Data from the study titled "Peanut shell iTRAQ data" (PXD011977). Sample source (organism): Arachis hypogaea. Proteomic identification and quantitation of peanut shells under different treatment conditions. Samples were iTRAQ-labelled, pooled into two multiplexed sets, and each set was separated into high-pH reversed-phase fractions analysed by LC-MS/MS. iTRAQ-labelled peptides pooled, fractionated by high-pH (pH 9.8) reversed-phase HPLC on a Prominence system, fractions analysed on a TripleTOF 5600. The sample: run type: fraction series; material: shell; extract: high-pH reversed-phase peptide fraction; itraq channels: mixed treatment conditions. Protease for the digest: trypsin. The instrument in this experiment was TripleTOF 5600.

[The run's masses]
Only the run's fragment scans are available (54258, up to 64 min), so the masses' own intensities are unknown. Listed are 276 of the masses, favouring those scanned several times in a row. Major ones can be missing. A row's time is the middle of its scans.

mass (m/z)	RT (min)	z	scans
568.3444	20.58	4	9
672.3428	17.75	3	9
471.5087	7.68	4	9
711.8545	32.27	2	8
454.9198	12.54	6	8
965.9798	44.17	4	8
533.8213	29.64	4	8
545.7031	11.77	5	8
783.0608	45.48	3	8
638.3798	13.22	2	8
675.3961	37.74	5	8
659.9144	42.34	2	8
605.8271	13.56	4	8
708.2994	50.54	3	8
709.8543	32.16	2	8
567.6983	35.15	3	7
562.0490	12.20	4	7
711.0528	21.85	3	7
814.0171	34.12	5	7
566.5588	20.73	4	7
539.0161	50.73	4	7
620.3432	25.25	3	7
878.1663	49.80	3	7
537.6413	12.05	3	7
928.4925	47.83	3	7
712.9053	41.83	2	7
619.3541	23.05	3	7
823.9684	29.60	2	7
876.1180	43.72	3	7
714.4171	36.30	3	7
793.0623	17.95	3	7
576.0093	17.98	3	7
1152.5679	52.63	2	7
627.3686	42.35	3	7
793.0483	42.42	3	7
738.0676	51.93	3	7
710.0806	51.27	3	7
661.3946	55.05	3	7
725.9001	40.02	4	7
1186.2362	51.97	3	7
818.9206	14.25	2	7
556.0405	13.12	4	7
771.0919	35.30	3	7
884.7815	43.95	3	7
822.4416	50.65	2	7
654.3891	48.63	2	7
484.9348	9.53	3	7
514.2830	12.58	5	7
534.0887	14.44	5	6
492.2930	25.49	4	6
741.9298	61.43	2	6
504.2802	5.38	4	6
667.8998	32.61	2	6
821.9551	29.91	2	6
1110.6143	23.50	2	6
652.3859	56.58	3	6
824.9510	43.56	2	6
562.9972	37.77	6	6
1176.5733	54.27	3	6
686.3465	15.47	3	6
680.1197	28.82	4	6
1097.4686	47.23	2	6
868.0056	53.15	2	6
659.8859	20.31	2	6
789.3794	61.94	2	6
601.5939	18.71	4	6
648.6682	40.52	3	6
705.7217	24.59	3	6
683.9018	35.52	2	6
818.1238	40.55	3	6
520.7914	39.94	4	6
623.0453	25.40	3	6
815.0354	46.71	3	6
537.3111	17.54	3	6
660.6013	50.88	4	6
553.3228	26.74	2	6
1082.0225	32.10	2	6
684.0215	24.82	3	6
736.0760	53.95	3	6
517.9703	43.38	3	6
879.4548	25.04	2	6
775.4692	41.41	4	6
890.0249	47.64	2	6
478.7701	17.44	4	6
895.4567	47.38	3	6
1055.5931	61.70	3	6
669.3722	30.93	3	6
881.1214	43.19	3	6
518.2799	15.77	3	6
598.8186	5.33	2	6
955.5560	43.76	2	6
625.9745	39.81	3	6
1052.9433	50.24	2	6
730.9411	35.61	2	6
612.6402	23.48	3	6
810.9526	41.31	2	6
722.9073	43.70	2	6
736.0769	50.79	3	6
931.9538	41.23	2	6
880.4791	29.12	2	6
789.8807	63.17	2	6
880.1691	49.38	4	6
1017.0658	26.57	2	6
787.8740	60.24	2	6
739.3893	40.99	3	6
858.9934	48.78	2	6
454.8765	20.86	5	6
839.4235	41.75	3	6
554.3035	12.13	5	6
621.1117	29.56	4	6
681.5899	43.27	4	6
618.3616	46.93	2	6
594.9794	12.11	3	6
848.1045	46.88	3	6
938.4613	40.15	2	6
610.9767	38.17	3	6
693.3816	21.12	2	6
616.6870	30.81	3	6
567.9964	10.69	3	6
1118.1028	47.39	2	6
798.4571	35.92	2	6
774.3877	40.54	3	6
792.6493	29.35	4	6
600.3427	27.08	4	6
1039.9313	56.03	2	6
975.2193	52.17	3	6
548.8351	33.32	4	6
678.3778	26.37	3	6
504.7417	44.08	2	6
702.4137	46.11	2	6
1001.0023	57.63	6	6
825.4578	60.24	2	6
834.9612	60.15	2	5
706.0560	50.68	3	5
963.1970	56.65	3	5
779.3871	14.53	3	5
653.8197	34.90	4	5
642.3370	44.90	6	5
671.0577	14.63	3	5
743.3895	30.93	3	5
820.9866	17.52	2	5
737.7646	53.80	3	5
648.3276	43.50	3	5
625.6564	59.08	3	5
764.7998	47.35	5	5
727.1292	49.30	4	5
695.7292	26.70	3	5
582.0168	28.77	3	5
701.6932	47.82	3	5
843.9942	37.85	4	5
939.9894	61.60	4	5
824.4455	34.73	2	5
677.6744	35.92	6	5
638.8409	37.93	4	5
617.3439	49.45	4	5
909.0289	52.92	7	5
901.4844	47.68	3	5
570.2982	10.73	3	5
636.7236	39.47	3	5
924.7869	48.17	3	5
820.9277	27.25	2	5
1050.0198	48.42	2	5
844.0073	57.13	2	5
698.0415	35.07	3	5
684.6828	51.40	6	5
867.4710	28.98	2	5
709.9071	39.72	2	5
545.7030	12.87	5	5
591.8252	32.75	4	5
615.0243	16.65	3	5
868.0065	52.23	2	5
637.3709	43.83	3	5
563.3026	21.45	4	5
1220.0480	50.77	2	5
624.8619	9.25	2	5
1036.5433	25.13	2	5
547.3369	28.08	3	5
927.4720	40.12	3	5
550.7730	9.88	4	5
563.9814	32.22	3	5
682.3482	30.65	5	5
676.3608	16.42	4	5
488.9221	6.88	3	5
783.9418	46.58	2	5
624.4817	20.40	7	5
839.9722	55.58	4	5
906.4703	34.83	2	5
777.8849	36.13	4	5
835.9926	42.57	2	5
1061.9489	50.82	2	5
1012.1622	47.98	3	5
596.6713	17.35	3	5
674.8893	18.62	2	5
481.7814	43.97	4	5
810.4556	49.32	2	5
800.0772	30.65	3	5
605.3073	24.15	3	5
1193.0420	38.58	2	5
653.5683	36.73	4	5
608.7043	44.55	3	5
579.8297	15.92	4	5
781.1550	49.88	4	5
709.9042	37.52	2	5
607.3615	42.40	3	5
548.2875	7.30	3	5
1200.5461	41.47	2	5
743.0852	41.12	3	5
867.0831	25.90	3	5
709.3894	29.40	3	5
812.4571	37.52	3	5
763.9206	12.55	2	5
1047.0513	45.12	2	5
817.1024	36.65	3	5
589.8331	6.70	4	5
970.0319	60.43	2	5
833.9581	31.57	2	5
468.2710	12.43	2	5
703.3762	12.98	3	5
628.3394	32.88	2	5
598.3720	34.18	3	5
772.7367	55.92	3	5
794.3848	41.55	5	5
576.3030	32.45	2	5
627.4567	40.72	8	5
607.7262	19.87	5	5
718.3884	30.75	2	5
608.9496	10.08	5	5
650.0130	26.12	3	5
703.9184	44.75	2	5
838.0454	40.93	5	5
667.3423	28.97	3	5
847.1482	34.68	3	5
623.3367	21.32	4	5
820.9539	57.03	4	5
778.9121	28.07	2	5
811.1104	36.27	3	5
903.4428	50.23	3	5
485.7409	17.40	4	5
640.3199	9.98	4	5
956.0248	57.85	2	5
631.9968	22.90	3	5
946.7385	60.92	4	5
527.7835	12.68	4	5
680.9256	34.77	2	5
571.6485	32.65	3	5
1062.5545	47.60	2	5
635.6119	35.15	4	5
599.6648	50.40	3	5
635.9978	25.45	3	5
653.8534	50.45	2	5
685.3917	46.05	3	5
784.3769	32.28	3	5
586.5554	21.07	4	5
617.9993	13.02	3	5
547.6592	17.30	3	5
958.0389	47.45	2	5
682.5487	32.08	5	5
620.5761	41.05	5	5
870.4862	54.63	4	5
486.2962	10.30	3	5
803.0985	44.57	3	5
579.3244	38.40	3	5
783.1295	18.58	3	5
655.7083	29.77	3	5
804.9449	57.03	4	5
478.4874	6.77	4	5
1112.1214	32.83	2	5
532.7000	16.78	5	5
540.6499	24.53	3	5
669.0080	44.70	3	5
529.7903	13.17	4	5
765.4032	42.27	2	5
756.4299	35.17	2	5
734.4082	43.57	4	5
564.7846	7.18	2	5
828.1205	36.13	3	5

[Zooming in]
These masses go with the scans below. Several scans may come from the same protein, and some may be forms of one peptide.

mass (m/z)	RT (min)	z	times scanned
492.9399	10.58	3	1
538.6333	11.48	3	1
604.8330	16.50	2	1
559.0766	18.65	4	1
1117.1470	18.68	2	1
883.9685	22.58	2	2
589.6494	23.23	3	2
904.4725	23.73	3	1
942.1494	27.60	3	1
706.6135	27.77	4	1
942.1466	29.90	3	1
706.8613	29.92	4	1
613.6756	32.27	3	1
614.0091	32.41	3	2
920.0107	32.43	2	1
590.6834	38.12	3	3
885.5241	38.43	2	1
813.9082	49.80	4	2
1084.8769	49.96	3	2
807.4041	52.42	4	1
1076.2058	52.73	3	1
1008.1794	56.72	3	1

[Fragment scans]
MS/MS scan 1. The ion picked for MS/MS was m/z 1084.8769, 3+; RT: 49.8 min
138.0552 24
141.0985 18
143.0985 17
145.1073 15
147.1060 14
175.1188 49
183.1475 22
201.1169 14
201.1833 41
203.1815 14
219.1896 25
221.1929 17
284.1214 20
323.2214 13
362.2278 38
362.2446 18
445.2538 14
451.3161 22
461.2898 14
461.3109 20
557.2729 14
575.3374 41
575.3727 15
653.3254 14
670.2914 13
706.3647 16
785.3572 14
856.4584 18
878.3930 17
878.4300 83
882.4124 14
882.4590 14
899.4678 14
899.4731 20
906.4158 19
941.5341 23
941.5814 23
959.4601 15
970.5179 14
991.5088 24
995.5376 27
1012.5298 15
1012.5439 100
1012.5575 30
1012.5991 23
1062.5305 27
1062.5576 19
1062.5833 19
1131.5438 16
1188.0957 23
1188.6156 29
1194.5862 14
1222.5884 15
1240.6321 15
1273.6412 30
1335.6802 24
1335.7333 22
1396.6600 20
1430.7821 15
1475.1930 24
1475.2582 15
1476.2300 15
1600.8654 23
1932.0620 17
ID: [iTRAQ8plex]-GVNMGDLAC[Carbamidomethyl]LPISSGWYDLPVEENRR
Probability correct: 0.90
Close rivals: none found
From: a variant or close relative of Amine oxidase (Ahy_A08g040399, A0A445BZ60)
Annotated peaks:
175.1188,y1
362.2278,b1
461.3109,b2
557.2729,y4-NH3
575.3374,b3
878.4300,b6
882.4590,y7-NH3
899.4678,y7
959.4601,y16++
991.5088,b7
995.5376,y8-NH3
1012.5575,y8
1062.5576,b8
1131.5438,y19++
1188.0957,y20++
1194.5862,a9
1222.5884,b9
1273.6412,y10-NH3
1335.6802,b10
1396.6600,y24++

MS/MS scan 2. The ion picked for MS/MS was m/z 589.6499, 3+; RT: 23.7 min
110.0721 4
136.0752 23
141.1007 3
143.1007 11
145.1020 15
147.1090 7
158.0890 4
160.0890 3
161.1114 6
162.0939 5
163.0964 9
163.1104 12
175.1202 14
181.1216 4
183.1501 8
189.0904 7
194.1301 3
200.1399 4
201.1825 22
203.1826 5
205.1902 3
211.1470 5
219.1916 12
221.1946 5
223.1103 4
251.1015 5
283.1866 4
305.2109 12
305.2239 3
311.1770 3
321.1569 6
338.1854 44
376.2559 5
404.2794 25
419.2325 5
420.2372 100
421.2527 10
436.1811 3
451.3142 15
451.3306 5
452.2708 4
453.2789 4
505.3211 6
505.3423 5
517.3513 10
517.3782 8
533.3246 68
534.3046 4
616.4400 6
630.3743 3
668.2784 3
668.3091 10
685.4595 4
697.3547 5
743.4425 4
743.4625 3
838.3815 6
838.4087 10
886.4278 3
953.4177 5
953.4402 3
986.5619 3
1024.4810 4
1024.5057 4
ID: [iTRAQ8plex]-DIPIAN[Deamidated]GINTDYR
Probability correct: 0.99
Close rivals: none found
From: Amine oxidase (Ahy_A08g040399, A0A445BZ60)
Annotated peaks:
136.0752,immonium Y
175.1202,y1
183.1501,IP-CO internal
211.1470,IP internal
321.1569,y2-NH3
338.1854,y2
420.2372,b1
436.1811,y3-NH3
505.3211,a2
533.3246,b2
630.3743,b3
668.3091,y5
743.4625,b4
838.4087,y7
953.4402,y8
986.5619,b7
1024.4810,y9

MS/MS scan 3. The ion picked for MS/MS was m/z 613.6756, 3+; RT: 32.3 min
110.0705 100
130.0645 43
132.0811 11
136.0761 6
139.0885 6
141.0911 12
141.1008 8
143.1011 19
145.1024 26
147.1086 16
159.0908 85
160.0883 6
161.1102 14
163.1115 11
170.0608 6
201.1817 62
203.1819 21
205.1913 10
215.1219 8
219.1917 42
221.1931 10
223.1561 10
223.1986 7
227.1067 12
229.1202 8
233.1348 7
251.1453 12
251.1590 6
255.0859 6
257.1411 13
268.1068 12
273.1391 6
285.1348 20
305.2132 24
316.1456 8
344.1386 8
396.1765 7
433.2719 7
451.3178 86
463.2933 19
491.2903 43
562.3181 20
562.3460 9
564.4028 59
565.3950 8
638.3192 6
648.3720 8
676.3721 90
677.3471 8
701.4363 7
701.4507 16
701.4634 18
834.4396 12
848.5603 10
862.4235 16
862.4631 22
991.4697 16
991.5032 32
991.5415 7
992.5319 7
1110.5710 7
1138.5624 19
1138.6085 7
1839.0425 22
ID: [iTRAQ8plex]-WANWEFHLK[iTRAQ8plex]
Probability correct: 0.99
Close rivals: none found
From: Amine oxidase (Ahy_A08g040399, A0A445BZ60)
Annotated peaks:
110.0705,immonium H
159.0908,immonium W
257.1411,FH-CO internal
285.1348,FH internal
305.2132,intact tag
451.3178,y1
463.2933,a1
491.2903,b1
562.3181,b2
564.4028,y2
638.3192,b7++
648.3720,a3
676.3721,b3
701.4634,y3
862.4631,b4
991.5032,b5
1110.5710,a6
1138.5624,b6

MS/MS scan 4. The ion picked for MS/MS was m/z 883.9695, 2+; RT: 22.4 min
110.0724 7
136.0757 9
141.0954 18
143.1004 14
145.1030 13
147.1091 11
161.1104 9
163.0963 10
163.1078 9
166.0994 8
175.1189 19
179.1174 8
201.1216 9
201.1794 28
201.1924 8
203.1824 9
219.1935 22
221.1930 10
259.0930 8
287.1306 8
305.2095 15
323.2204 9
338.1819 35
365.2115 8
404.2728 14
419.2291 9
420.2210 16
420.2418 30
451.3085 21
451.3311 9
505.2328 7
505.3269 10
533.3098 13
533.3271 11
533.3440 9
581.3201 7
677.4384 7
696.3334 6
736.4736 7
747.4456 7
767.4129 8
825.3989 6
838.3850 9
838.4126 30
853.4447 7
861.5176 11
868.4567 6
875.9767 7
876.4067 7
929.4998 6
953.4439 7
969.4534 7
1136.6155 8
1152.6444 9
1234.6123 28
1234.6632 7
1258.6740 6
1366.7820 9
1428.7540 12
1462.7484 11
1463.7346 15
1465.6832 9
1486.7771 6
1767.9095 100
The same neutral mass as scan 2, in a different charge state. The peaks in common include that scan's b1, b2, y1, y2, y7 and y8.
ID: [iTRAQ8plex]-DIPIAN[Deamidated]GINTDYR
Probability correct: 0.98
Close rivals: none found
From: Amine oxidase (Ahy_A08g040399, A0A445BZ60)
Annotated peaks:
136.0757,immonium Y
175.1189,y1
338.1819,y2
420.2418,b1
505.3269,a2
533.3271,b2
838.4126,y7
953.4439,y8
1234.6123,y11

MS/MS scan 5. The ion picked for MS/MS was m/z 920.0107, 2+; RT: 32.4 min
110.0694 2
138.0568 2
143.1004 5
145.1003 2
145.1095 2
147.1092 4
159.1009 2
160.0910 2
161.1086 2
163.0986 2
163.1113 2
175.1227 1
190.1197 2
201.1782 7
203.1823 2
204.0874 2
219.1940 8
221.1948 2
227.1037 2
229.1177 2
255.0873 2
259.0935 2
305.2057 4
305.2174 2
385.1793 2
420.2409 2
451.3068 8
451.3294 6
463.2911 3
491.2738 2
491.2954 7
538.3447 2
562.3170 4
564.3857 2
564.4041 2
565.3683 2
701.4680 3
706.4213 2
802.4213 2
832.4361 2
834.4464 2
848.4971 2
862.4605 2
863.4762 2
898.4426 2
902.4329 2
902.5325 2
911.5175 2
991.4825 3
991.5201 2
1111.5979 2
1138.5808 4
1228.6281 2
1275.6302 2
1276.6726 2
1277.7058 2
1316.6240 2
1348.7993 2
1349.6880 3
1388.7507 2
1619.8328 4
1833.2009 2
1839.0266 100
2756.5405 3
Same neutral mass as scan 3, in a different charge state and at about the same time. The peaks in common include that scan's b1, b4, b6, y2 and y3.
ID: [iTRAQ8plex]-WANWEFHLK[iTRAQ8plex]
Probability correct: 0.90
Close rivals: none found
From: Amine oxidase (Ahy_A08g040399, A0A445BZ60)
Annotated peaks:
110.0694,immonium H
305.2174,intact tag
491.2954,b1
564.4041,y2
701.4680,y3
862.4605,b4
911.5175,parent-NH3++
1138.5808,b6
1275.6302,b7
1277.7058,y7
1839.0266,parent

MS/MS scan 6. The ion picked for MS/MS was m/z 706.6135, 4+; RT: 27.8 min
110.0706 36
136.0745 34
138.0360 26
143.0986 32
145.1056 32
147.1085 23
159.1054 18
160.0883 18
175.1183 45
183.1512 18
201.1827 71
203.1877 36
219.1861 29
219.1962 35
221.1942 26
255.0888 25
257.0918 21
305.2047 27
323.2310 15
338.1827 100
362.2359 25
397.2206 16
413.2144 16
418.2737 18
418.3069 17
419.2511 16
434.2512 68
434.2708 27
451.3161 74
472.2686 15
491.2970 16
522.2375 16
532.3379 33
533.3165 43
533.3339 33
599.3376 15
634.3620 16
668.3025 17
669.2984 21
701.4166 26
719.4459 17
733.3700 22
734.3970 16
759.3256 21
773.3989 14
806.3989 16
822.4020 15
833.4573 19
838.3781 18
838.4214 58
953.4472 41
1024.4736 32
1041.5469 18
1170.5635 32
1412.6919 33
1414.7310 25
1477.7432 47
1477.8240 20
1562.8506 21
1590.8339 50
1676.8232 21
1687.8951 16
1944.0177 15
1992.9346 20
ID: [iTRAQ8plex]-EVVSISDNGRDIPIAN[Deamidated]GINTDYR
Probability correct: 0.40
Close rivals: none of these (0.60)
From: Amine oxidase (Ahy_A08g040399, A0A445BZ60), if the peptide is right
Annotated peaks:
136.0745,immonium Y
175.1183,y1
338.1827,y2
434.2512,b1
533.3165,b2
668.3025,y5
701.4166,b4-H2O
838.4214,y7
953.4472,y8
1024.4736,y9

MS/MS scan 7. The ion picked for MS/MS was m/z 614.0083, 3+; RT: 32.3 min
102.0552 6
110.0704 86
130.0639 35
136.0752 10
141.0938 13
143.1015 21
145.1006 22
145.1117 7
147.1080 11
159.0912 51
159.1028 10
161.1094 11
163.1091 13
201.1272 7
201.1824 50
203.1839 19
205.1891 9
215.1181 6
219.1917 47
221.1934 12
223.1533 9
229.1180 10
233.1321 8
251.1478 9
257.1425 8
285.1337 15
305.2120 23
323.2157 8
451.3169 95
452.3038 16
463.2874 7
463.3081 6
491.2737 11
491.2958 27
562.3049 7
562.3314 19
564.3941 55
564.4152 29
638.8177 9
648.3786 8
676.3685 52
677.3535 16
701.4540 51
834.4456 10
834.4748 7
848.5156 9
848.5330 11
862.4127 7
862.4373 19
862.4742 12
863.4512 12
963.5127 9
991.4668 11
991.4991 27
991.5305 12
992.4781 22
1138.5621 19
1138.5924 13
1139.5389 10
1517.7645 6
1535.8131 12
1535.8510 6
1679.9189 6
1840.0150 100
ID: [iTRAQ8plex]-WANWEFHLK[iTRAQ8plex] with an M+1 precursor
Probability correct: 0.98
Close rivals: none found
From: Amine oxidase (Ahy_A08g040399, A0A445BZ60)
Annotated peaks:
102.0552,immonium E
110.0704,immonium H
159.0912,immonium W
223.1533,HL-CO internal
251.1478,HL internal
285.1337,FH internal
305.2120,intact tag
451.3169,y1
491.2958,b1
562.3314,b2
564.3941,y2
648.3786,a3
676.3685,b3
701.4540,y3
848.5330,y4
862.4373,b4
991.4991,b5
1138.5621,b6

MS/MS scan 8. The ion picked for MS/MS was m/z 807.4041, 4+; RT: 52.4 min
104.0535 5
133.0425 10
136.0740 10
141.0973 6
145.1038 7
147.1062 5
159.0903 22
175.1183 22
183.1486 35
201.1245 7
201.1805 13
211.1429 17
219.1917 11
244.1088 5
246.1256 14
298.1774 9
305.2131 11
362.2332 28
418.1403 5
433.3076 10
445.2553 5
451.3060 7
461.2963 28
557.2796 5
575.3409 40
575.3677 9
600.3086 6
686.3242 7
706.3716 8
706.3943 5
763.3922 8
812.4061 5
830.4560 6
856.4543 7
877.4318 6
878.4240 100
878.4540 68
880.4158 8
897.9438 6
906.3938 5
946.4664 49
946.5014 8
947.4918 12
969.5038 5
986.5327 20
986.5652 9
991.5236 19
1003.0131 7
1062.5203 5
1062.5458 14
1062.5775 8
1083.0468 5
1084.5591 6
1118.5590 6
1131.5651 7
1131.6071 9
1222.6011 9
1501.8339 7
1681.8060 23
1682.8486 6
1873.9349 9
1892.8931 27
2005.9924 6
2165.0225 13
ID: [iTRAQ8plex]-GVNMGDLAC[Carbamidomethyl]LPISSGWYDLAVEENRR
Probability correct: 0.99
Close rivals: none found
From: Amine oxidase (Ahy_A08g040399, A0A445BZ60)
Annotated peaks:
104.0535,immonium M
133.0425,immonium C(cam)
136.0740,immonium Y
159.0903,immonium W
175.1183,y1
183.1486,LP-CO internal
201.1245,IS internal
211.1429,LP internal
244.1088,GW internal
298.1774,PIS internal
305.2131,intact tag
362.2332,b1
418.1403,NMGD internal
433.3076,a2
445.2553,y3
461.2963,b2
557.2796,y4-NH3
575.3409,b3
686.3242,y5-NH3
706.3943,b4
763.3922,b5
878.4240,b6
897.9438,y15++
946.4664,y16++
969.5038,y8-NH3
986.5327,y8
991.5236,b7
1003.0131,y17++
1062.5458,b8
1083.0468,y18++
1084.5591,y9-NH3
1118.5590,y19++
1222.6011,b9
1681.8060,y14
1873.9349,y16-H2O
2165.0225,y18

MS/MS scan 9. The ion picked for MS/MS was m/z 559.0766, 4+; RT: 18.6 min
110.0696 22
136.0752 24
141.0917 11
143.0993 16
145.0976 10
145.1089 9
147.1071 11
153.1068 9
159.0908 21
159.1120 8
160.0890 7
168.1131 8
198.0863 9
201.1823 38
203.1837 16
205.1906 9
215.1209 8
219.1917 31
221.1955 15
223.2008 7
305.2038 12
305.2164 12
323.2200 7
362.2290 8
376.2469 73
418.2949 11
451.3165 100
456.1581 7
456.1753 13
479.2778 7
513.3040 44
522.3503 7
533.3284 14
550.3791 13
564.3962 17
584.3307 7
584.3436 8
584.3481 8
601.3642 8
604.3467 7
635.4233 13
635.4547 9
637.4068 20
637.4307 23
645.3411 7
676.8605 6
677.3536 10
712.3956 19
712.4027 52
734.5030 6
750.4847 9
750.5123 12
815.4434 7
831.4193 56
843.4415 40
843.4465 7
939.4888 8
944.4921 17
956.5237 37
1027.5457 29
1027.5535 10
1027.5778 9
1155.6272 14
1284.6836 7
ID: [iTRAQ8plex]-AHAQMLAQQSLISVK[iTRAQ8plex]
Probability correct: 0.99
Close rivals: none found
From: argininosuccinate lyase (Ahy_A07g033383, A0A445C982)
Annotated peaks:
110.0696,immonium H
376.2469,b1
451.3165,y1
513.3040,b2
550.3791,y2
584.3436,b3
637.4068,y3
676.8605,b10-H2O++
677.3536,b10-NH3++
712.4027,b4
750.5123,y4
815.4434,a5
843.4465,b5
939.4888,b6-NH3
956.5237,b6
1027.5778,b7
1155.6272,b8

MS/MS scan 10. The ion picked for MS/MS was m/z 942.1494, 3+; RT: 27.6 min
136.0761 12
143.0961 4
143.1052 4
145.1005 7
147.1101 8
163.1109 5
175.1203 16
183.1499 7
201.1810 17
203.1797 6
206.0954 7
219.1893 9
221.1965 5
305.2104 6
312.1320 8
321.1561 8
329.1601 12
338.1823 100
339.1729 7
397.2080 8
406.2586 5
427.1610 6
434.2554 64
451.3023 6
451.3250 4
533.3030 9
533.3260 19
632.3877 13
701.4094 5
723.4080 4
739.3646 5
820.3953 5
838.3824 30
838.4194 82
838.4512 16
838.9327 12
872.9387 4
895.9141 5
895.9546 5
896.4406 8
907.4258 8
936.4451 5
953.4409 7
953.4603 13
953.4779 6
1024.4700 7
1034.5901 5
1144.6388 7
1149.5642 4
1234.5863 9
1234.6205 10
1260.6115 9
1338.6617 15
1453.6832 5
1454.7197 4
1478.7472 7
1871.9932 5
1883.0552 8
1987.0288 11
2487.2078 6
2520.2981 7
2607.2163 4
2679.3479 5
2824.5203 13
Compared with scan 2, the neutral mass is about 1057.50 Da heavier. The peaks in common include scan 2's y1, y2, y7, y8 and y9.
ID: [iTRAQ8plex]-EVVSISDN[Deamidated]GRDIPIAN[Deamidated]GINTDYR
Probability correct: 0.75
Close rivals: none of these (0.25)
From: Amine oxidase (Ahy_A08g040399, A0A445BZ60), if the peptide is right
Annotated peaks:
136.0761,immonium Y
175.1203,y1
305.2104,intact tag
321.1561,y2-NH3
338.1823,y2
397.2080,PIAN[Deamidated] internal
406.2586,a1
434.2554,b1
533.3260,b2
632.3877,b3
701.4094,b4-H2O
739.3646,b11++
820.3953,y7-H2O
838.4194,y7
895.9546,y16++
953.4409,y8
1024.4700,y9
1234.6205,y11
1871.9932,b15
1987.0288,b16
2487.2078,b21

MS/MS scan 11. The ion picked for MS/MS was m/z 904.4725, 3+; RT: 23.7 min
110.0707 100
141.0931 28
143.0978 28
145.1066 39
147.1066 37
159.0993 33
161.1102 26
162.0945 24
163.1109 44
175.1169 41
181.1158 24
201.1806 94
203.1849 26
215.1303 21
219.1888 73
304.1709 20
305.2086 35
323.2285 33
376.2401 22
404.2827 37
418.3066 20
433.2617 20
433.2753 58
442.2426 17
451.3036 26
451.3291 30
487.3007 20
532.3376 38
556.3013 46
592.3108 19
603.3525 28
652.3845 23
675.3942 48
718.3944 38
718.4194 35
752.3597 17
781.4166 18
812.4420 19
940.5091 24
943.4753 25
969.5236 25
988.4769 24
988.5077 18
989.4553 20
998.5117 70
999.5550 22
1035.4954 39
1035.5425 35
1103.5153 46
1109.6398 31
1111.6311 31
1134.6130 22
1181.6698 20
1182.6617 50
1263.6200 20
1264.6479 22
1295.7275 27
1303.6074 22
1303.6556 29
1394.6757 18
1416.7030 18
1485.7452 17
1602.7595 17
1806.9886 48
ID: [iTRAQ8plex]-AVAEHGELALITVDGPQATTEER
Probability correct: 0.85
Close rivals: none of these (0.15)
From: Uncharacterized protein (Ahy_B06g080848, A0A444YJA2)
Annotated peaks:
110.0707,immonium H
175.1169,y1
556.3013,b8++
675.3942,b4
812.4420,b5
988.4769,y9
998.5117,b7
1103.5153,y10
1182.6617,b9
1295.7275,b10
1303.6074,y12
1416.7030,y13

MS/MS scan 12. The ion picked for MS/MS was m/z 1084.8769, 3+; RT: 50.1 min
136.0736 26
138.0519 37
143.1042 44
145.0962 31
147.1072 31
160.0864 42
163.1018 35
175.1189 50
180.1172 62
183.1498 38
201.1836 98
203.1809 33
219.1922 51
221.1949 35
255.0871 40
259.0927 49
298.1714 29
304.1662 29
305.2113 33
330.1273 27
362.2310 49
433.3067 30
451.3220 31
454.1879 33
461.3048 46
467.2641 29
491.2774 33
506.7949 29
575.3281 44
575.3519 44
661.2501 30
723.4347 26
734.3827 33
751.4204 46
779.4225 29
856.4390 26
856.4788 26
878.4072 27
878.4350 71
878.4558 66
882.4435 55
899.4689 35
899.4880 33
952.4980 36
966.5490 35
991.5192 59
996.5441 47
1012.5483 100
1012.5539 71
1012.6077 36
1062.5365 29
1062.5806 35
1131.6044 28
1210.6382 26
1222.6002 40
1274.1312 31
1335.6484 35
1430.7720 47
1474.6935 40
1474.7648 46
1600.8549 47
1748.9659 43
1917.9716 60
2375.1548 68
Same precursor as scan 1 and at about the same time. Shared peaks include scan 1's b2, b6, b7, b8, b9, y1, y7 and y8.
ID: [iTRAQ8plex]-GVNMGDLAC[Carbamidomethyl]LPISSGWYDLPVEENRR
Probability correct: 0.90
Close rivals: none found
From: a variant or close relative of Amine oxidase (Ahy_A08g040399, A0A445BZ60)
Annotated peaks:
136.0736,immonium Y
175.1189,y1
305.2113,intact tag
362.2310,b1
433.3067,a2
461.3048,b2
575.3519,b3
878.4350,b6
882.4435,y7-NH3
899.4689,y7
991.5192,b7
1012.5539,y8
1062.5365,b8
1222.6002,b9
1274.1312,y22++
1335.6484,b10
1917.9716,y16
2375.1548,y20

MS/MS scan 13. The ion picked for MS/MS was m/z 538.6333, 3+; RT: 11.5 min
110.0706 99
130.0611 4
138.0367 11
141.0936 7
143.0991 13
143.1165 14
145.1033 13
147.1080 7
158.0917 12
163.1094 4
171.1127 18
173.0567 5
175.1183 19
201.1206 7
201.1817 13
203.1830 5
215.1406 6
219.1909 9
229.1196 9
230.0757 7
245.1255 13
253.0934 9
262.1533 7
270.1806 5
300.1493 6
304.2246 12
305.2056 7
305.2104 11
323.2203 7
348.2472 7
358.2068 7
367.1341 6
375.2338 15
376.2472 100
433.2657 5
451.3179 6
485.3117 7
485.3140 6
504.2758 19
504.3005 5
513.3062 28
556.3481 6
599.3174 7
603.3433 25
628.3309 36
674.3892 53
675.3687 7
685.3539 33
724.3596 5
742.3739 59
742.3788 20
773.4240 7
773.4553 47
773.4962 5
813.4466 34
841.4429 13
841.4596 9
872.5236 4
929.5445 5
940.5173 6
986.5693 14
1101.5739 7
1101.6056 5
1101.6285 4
ID: [iTRAQ8plex]-AHDGGVVAVELSR
Probability correct: 0.99
Close rivals: none found
From: Uncharacterized protein (Ahy_B06g080848, A0A444YJA2)
Annotated peaks:
110.0706,immonium H
143.1165,VA-CO internal
158.0917,y1-NH3
171.1127,VA internal
173.0567,DG internal
175.1183,y1
229.1196,VE internal
230.0757,DGG internal
245.1255,y2-NH3
253.0934,HD internal
262.1533,y2
270.1806,VVA internal
305.2104,intact tag
358.2068,y3-NH3
367.1341,HDGG internal
375.2338,y3
376.2472,b1
485.3140,a2
504.2758,y4
513.3062,b2
603.3433,y5
628.3309,b3
674.3892,y6
685.3539,b4
724.3596,b5-H2O
742.3788,b5
773.4553,y7
813.4466,a6
841.4429,b6
872.5236,y8
929.5445,y9
940.5173,b7
986.5693,y10
1101.6056,y11

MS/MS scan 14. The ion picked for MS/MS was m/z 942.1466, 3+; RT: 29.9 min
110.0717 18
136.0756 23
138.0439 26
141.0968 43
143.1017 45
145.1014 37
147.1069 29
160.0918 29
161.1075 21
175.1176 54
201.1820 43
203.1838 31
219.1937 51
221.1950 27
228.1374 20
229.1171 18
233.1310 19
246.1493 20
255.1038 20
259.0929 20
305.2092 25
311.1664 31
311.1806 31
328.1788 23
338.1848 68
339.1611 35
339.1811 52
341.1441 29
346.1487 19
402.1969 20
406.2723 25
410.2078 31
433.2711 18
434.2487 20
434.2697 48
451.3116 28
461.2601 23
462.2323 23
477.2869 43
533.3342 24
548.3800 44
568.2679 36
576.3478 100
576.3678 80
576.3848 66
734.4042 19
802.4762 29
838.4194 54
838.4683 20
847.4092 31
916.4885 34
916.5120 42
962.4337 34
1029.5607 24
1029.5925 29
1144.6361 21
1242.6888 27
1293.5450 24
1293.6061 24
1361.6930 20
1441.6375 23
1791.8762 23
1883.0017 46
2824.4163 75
ID: [iTRAQ8plex]-TAVPENINVAAFSENDNASLATDR with an M+1 precursor
Probability correct: 0.80
Close rivals: none of these (0.20)
Annotated peaks:
175.1176,y1
462.2323,y4
548.3800,a3
576.3678,b3
802.4762,b5
916.5120,b6
1029.5925,b7
1242.6888,b9

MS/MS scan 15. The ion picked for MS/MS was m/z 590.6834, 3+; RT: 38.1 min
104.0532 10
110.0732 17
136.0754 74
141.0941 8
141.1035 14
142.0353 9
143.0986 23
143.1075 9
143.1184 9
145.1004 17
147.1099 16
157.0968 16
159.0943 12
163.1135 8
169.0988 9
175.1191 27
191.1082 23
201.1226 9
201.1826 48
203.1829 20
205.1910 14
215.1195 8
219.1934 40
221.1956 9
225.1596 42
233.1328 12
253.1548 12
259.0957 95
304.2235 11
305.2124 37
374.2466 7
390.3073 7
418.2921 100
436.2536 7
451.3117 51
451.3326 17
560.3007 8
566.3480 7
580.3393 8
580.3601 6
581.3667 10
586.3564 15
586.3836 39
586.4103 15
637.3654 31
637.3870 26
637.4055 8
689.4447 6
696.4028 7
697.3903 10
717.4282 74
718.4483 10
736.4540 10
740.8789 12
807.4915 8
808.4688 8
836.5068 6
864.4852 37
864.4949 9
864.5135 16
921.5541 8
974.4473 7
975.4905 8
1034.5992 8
ID: [iTRAQ8plex]-LPAMFVAVGEK[iTRAQ8plex]
Probability correct: 0.99
Close rivals: none found
From: Alpha/beta hydrolase fold-3 domain-containing protein (Ahy_B06g085136, A0A444YTM1)
Annotated peaks:
104.0532,immonium M
305.2124,intact tag
390.3073,a1
418.2921,b1
451.3117,y1
580.3601,y2
586.3836,b3
637.3870,y3
717.4282,b4
718.4483,y4-H2O
736.4540,y4
807.4915,y5
864.4949,b5
1034.5992,b7

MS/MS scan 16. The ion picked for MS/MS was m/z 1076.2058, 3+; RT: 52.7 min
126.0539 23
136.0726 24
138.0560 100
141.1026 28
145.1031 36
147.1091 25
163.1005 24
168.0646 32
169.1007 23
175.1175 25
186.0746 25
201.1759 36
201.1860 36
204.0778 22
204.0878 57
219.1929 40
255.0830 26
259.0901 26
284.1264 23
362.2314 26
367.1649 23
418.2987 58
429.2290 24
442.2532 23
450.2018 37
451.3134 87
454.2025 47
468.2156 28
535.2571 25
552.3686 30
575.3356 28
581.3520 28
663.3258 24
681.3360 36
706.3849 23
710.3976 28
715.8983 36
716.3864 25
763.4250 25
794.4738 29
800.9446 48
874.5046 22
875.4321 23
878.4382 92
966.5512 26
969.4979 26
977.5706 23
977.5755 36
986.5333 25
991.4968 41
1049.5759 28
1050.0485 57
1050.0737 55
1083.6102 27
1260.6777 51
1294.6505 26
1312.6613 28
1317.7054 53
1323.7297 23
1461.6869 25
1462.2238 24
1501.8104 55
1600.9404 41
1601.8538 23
Same neutral mass as scan 8, in a different charge state and at about the same time. Shared peaks include scan 8's b1, b3, b4, b6, y1 and y8.
ID: [iTRAQ8plex]-GVNMGDLAC[Carbamidomethyl]LPISSGWYDLAVEENRR
Probability correct: 0.60
Close rivals: none of these (0.40)
From: Amine oxidase (Ahy_A08g040399, A0A445BZ60), if the peptide is right
Annotated peaks:
136.0726,immonium Y
175.1175,y1
362.2314,b1
575.3356,b3
706.3849,b4
878.4382,b6
969.4979,y8-NH3
986.5333,y8
991.4968,b7

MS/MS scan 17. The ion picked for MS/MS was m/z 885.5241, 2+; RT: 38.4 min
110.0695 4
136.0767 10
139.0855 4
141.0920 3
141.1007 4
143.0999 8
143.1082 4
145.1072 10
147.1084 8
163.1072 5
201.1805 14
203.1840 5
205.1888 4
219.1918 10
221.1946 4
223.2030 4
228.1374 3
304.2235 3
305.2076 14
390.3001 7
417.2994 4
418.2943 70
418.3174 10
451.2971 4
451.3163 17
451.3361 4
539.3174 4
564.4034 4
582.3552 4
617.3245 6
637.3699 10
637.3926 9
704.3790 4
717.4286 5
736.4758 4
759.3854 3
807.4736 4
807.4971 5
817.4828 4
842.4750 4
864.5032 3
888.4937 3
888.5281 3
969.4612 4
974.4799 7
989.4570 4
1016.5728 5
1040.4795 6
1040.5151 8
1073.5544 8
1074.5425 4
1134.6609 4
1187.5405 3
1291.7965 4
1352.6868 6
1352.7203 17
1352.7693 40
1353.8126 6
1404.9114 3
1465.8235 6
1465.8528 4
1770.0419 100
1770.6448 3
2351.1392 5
The same neutral mass as scan 15, at another charge and at about the same time. Recurring here: scan 15's b1, b4, b5, y1, y3 and y5.
ID: [iTRAQ8plex]-LPAMFVAVGEK[iTRAQ8plex]
Probability correct: 0.99
Close rivals: none found
From: Alpha/beta hydrolase fold-3 domain-containing protein (Ahy_B06g085136, A0A444YTM1)
Annotated peaks:
228.1374,AVG internal
390.3001,a1
418.2943,b1
451.3163,y1
637.3926,y3
717.4286,b4
807.4971,y5
864.5032,b5
888.5281,y6-H2O
1016.5728,b7-H2O
1352.7693,y10

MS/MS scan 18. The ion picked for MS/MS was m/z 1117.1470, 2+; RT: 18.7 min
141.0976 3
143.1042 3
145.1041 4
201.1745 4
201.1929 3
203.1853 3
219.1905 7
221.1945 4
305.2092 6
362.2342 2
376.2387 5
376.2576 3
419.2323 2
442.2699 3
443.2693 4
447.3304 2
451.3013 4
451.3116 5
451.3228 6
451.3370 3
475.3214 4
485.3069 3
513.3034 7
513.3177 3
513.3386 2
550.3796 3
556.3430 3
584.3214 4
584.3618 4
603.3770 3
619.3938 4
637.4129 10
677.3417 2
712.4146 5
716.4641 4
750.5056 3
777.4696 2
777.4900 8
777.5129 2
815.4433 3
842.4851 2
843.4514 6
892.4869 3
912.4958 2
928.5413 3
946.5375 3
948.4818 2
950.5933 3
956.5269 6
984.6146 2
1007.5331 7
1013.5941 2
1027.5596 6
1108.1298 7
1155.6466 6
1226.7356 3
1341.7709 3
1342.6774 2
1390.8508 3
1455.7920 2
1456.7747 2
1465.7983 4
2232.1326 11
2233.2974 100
The same neutral mass as scan 9, in a different charge state and at about the same time. Shared peaks include that scan's b5, b6, b7, b8, y1, y2, y3 and y4.
ID: [iTRAQ8plex]-AHAQMLAQQSLISVK[iTRAQ8plex]
Probability correct: 0.99
Close rivals: none found
From: argininosuccinate lyase (Ahy_A07g033383, A0A445C982)
Annotated peaks:
305.2092,intact tag
451.3228,y1
485.3069,a2
513.3034,b2
550.3796,y2
556.3430,a3
637.4129,y3
677.3417,b10-NH3++
712.4146,b4
750.5056,y4
815.4433,a5
843.4514,b5
956.5269,b6
1027.5596,b7
1108.1298,parent-H2O++
1155.6466,b8
1390.8508,y10
1465.7983,b11-H2O
2233.2974,parent

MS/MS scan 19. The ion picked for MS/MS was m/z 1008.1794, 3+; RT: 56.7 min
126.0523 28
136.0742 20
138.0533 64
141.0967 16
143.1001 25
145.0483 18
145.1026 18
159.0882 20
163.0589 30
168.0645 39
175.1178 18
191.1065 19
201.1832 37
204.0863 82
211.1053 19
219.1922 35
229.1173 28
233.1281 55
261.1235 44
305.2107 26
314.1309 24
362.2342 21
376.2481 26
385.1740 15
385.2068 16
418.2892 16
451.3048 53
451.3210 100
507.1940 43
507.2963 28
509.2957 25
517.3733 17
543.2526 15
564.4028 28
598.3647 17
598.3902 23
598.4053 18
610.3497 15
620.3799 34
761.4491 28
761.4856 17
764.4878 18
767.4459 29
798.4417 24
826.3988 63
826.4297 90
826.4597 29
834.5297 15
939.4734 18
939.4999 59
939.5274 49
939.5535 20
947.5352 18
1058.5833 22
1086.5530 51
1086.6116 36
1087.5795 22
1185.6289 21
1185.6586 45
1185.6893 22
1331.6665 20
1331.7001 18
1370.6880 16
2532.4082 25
ID: [iTRAQ8plex]-GFTSELFVPYMDPTDAWYFK[iTRAQ8plex]
Probability correct: 0.99
Close rivals: none found
From: Amine oxidase (Ahy_A08g040399, A0A445BZ60)
Annotated peaks:
136.0742,immonium Y
362.2342,b1
385.1740,PTDA internal
451.3210,y1
507.1940,PYMD internal
509.2957,b2
598.3902,y2
610.3497,b3
761.4491,y3
826.4297,b5
939.4999,b6
947.5352,y4
1185.6586,b8
1331.7001,y8

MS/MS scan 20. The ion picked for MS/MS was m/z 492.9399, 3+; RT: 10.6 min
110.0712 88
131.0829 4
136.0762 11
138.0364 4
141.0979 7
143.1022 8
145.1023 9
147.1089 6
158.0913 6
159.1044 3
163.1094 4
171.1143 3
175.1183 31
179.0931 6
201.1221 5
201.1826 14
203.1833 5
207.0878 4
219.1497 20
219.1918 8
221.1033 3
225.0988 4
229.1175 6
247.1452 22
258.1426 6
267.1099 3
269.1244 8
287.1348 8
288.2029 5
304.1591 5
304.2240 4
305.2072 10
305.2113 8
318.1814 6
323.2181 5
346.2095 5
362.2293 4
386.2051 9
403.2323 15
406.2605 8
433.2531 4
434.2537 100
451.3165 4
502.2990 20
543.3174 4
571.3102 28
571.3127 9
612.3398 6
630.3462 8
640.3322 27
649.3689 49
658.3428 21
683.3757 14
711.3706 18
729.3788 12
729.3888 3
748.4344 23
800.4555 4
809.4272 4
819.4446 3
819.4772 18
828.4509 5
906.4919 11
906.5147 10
ID: [iTRAQ8plex]-EHSAVFVVER
Probability correct: 0.99
Close rivals: none found
From: Uncharacterized protein (Ahy_B06g080848, A0A444YJA2)
Annotated peaks:
110.0712,immonium H
158.0913,y1-NH3
171.1143,AV internal
175.1183,y1
201.1221,VE-CO internal
207.0878,HS-H2O internal
219.1497,VF-CO internal
225.0988,HS internal
229.1175,VE internal
247.1452,VF internal
258.1426,SAV internal
287.1348,y2-NH3
304.1591,y2
305.2113,intact tag
318.1814,AVF internal
346.2095,VFV internal
386.2051,y3-NH3
403.2323,y3
406.2605,a1
434.2537,b1
502.2990,y4
543.3174,a2
571.3127,b2
630.3462,a3
640.3322,b3-H2O
649.3689,y5
658.3428,b3
711.3706,b4-H2O
729.3788,b4
748.4344,y6
800.4555,a5
819.4772,y7
828.4509,b5
906.5147,y8

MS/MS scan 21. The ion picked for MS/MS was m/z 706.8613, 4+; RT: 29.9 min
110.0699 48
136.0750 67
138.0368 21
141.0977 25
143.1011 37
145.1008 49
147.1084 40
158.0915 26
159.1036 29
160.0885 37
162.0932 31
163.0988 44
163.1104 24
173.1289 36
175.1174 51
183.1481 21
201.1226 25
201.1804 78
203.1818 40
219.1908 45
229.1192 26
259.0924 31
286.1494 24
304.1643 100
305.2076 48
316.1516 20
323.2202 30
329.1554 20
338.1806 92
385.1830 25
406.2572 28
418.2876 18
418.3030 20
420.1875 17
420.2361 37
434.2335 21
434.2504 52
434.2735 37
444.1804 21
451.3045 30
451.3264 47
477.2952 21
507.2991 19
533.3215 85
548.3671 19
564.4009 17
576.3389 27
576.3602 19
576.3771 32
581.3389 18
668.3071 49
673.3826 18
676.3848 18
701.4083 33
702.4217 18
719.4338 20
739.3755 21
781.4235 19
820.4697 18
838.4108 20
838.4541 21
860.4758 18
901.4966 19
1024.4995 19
Against scan 2, this peptide measures about 1057.49 Da heavier. The peaks in common include that scan's y1, y2, y5 and y7.
ID: [iTRAQ8plex]-EVVSISDN[Deamidated]GRDIPIAN[Deamidated]GINTDYR
Probability correct: 0.70
Close rivals: none of these (0.30)
From: Amine oxidase (Ahy_A08g040399, A0A445BZ60), if the peptide is right
Annotated peaks:
136.0750,immonium Y
158.0915,y1-NH3
175.1174,y1
316.1516,ISD internal
329.1554,N[Deamidated]GR internal
338.1806,y2
406.2572,a1
434.2504,b1
444.1804,DN[Deamidated]GR internal
533.3215,b2
668.3071,y5
701.4083,b4-H2O
719.4338,b4
739.3755,b11++
838.4108,y7

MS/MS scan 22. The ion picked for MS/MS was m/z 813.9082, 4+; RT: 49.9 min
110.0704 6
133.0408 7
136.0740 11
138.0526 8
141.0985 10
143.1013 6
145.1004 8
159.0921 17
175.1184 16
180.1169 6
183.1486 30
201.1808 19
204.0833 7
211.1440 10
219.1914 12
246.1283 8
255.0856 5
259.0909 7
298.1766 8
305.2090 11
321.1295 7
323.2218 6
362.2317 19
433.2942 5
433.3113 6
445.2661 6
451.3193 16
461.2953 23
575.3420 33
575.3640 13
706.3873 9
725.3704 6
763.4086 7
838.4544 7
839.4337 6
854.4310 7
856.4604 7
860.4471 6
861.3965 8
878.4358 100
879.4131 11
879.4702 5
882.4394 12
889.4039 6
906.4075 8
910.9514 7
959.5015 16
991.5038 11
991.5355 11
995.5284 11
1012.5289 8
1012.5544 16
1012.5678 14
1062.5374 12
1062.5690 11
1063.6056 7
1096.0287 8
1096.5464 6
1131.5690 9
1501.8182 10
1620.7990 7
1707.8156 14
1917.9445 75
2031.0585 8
The same neutral mass as scan 1, at another charge and at about the same time. Recurring here: that scan's b1, b3, b6, b7, b8, y1, y8 and y19++.
ID: [iTRAQ8plex]-GVNMGDLAC[Carbamidomethyl]LPISSGWYDLPVEENRR
Probability correct: 0.99
Close rivals: none found
From: a variant or close relative of Amine oxidase (Ahy_A08g040399, A0A445BZ60)
Annotated peaks:
136.0740,immonium Y
159.0921,immonium W
175.1184,y1
183.1486,LP-CO internal
211.1440,LP internal
259.0909,EE internal
298.1766,PIS internal
362.2317,b1
433.3113,a2
445.2661,y3
461.2953,b2
575.3420,b3
706.3873,b4
763.4086,b5
861.3965,b6-NH3
878.4358,b6
882.4394,y7-NH3
910.9514,y15++
991.5038,b7
995.5284,y8-NH3
1012.5544,y8
1062.5690,b8
1096.0287,y18++
1131.5690,y19++
1620.7990,y13
1707.8156,y14
1917.9445,y16
2031.0585,y17

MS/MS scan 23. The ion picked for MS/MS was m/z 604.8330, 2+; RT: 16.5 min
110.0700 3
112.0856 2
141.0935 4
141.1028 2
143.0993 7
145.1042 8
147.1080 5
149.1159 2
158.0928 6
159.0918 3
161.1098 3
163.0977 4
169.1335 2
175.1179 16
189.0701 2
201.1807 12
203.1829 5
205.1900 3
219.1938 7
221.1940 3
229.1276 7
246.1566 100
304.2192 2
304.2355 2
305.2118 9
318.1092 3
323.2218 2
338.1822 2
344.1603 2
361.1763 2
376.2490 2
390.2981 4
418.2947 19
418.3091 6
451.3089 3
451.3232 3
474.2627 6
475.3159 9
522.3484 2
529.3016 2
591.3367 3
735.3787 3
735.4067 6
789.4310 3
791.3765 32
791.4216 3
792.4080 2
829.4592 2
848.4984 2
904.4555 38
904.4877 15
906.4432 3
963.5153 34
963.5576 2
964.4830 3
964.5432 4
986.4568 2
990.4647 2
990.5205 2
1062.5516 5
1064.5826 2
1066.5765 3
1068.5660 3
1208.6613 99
ID: [iTRAQ8plex]-IGMELDAR
Probability correct: 0.99
Close rivals: none found
From: Alpha/beta hydrolase fold-3 domain-containing protein (Ahy_B06g085136, A0A444YTM1)
Annotated peaks:
112.0856,immonium R-NH3
158.0928,y1-NH3
175.1179,y1
189.0701,GM internal
229.1276,y2-NH3
246.1566,y2
305.2118,intact tag
318.1092,GME internal
344.1603,y3-NH3
361.1763,y3
390.2981,a1
418.2947,b1
474.2627,y4
475.3159,b2
735.4067,b4
791.3765,y7
848.4984,b5
963.5153,b6
1208.6613,parent

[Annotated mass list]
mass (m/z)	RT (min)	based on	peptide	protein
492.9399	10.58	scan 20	[iTRAQ8plex]-EHSAVFVVER	Uncharacterized protein (A0A444YJA2)
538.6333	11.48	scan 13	[iTRAQ8plex]-AHDGGVVAVELSR	Uncharacterized protein (A0A444YJA2)
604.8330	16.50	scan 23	[iTRAQ8plex]-IGMELDAR	Alpha/beta hydrolase fold-3 domain-containing protein (A0A444YTM1)
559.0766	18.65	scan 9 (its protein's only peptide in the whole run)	[iTRAQ8plex]-AHAQMLAQQSLISVK[iTRAQ8plex]	argininosuccinate lyase (A0A445C982) (rests on one peptide)
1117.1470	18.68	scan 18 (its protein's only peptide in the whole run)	[iTRAQ8plex]-AHAQMLAQQSLISVK[iTRAQ8plex]	argininosuccinate lyase (A0A445C982) (rests on one peptide)
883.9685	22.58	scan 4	[iTRAQ8plex]-DIPIAN[Deamidated]GINTDYR	Amine oxidase (A0A445BZ60)
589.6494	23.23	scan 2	[iTRAQ8plex]-DIPIAN[Deamidated]GINTDYR	Amine oxidase (A0A445BZ60)
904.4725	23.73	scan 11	[iTRAQ8plex]-AVAEHGELALITVDGPQATTEER	Uncharacterized protein (A0A444YJA2)
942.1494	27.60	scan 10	[iTRAQ8plex]-EVVSISDN[Deamidated]GRDIPIAN[Deamidated]GINTDYR (uncertain)	Amine oxidase (A0A445BZ60), if the peptide is right
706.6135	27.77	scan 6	[iTRAQ8plex]-EVVSISDNGRDIPIAN[Deamidated]GINTDYR (only a guess)	Amine oxidase (A0A445BZ60), if the peptide is right
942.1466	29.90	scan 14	[iTRAQ8plex]-TAVPENINVAAFSENDNASLATDR with an M+1 precursor (uncertain)	-
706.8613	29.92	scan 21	[iTRAQ8plex]-EVVSISDN[Deamidated]GRDIPIAN[Deamidated]GINTDYR (uncertain)	Amine oxidase (A0A445BZ60), if the peptide is right
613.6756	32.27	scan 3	[iTRAQ8plex]-WANWEFHLK[iTRAQ8plex]	Amine oxidase (A0A445BZ60)
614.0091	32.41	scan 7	[iTRAQ8plex]-WANWEFHLK[iTRAQ8plex] with an M+1 precursor	Amine oxidase (A0A445BZ60)
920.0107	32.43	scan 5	[iTRAQ8plex]-WANWEFHLK[iTRAQ8plex]	Amine oxidase (A0A445BZ60)
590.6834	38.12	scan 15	[iTRAQ8plex]-LPAMFVAVGEK[iTRAQ8plex]	Alpha/beta hydrolase fold-3 domain-containing protein (A0A444YTM1)
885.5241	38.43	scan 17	[iTRAQ8plex]-LPAMFVAVGEK[iTRAQ8plex]	Alpha/beta hydrolase fold-3 domain-containing protein (A0A444YTM1)
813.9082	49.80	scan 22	[iTRAQ8plex]-GVNMGDLAC[Carbamidomethyl]LPISSGWYDLPVEENRR	a variant or close relative of Amine oxidase (A0A445BZ60)
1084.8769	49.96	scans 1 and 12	[iTRAQ8plex]-GVNMGDLAC[Carbamidomethyl]LPISSGWYDLPVEENRR	a variant or close relative of Amine oxidase (A0A445BZ60)
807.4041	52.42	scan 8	[iTRAQ8plex]-GVNMGDLAC[Carbamidomethyl]LPISSGWYDLAVEENRR	Amine oxidase (A0A445BZ60)
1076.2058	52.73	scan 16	[iTRAQ8plex]-GVNMGDLAC[Carbamidomethyl]LPISSGWYDLAVEENRR (uncertain)	Amine oxidase (A0A445BZ60), if the peptide is right
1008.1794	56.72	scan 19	[iTRAQ8plex]-GFTSELFVPYMDPTDAWYFK[iTRAQ8plex]	Amine oxidase (A0A445BZ60)

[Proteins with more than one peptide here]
- Scans 1, 2, 3, 4, 5, 7, 8, 12, 19 and 22: 5 peptides of Amine oxidase (Ahy_A08g040399, A0A445BZ60) or of its close relatives. Scans 6, 10, 16 and 21 may belong here too.
- Scans 11, 13 and 20: 3 peptides of Uncharacterized protein (Ahy_B06g080848, A0A444YJA2). These scans cover residues 261-273, 417-426 and 775-797 of its 1353 residues.
- Scans 15, 17 and 23: 2 peptides of Alpha/beta hydrolase fold-3 domain-containing protein (Ahy_B06g085136, A0A444YTM1). These scans cover residues 267-277 and 315-322 of its 341 residues.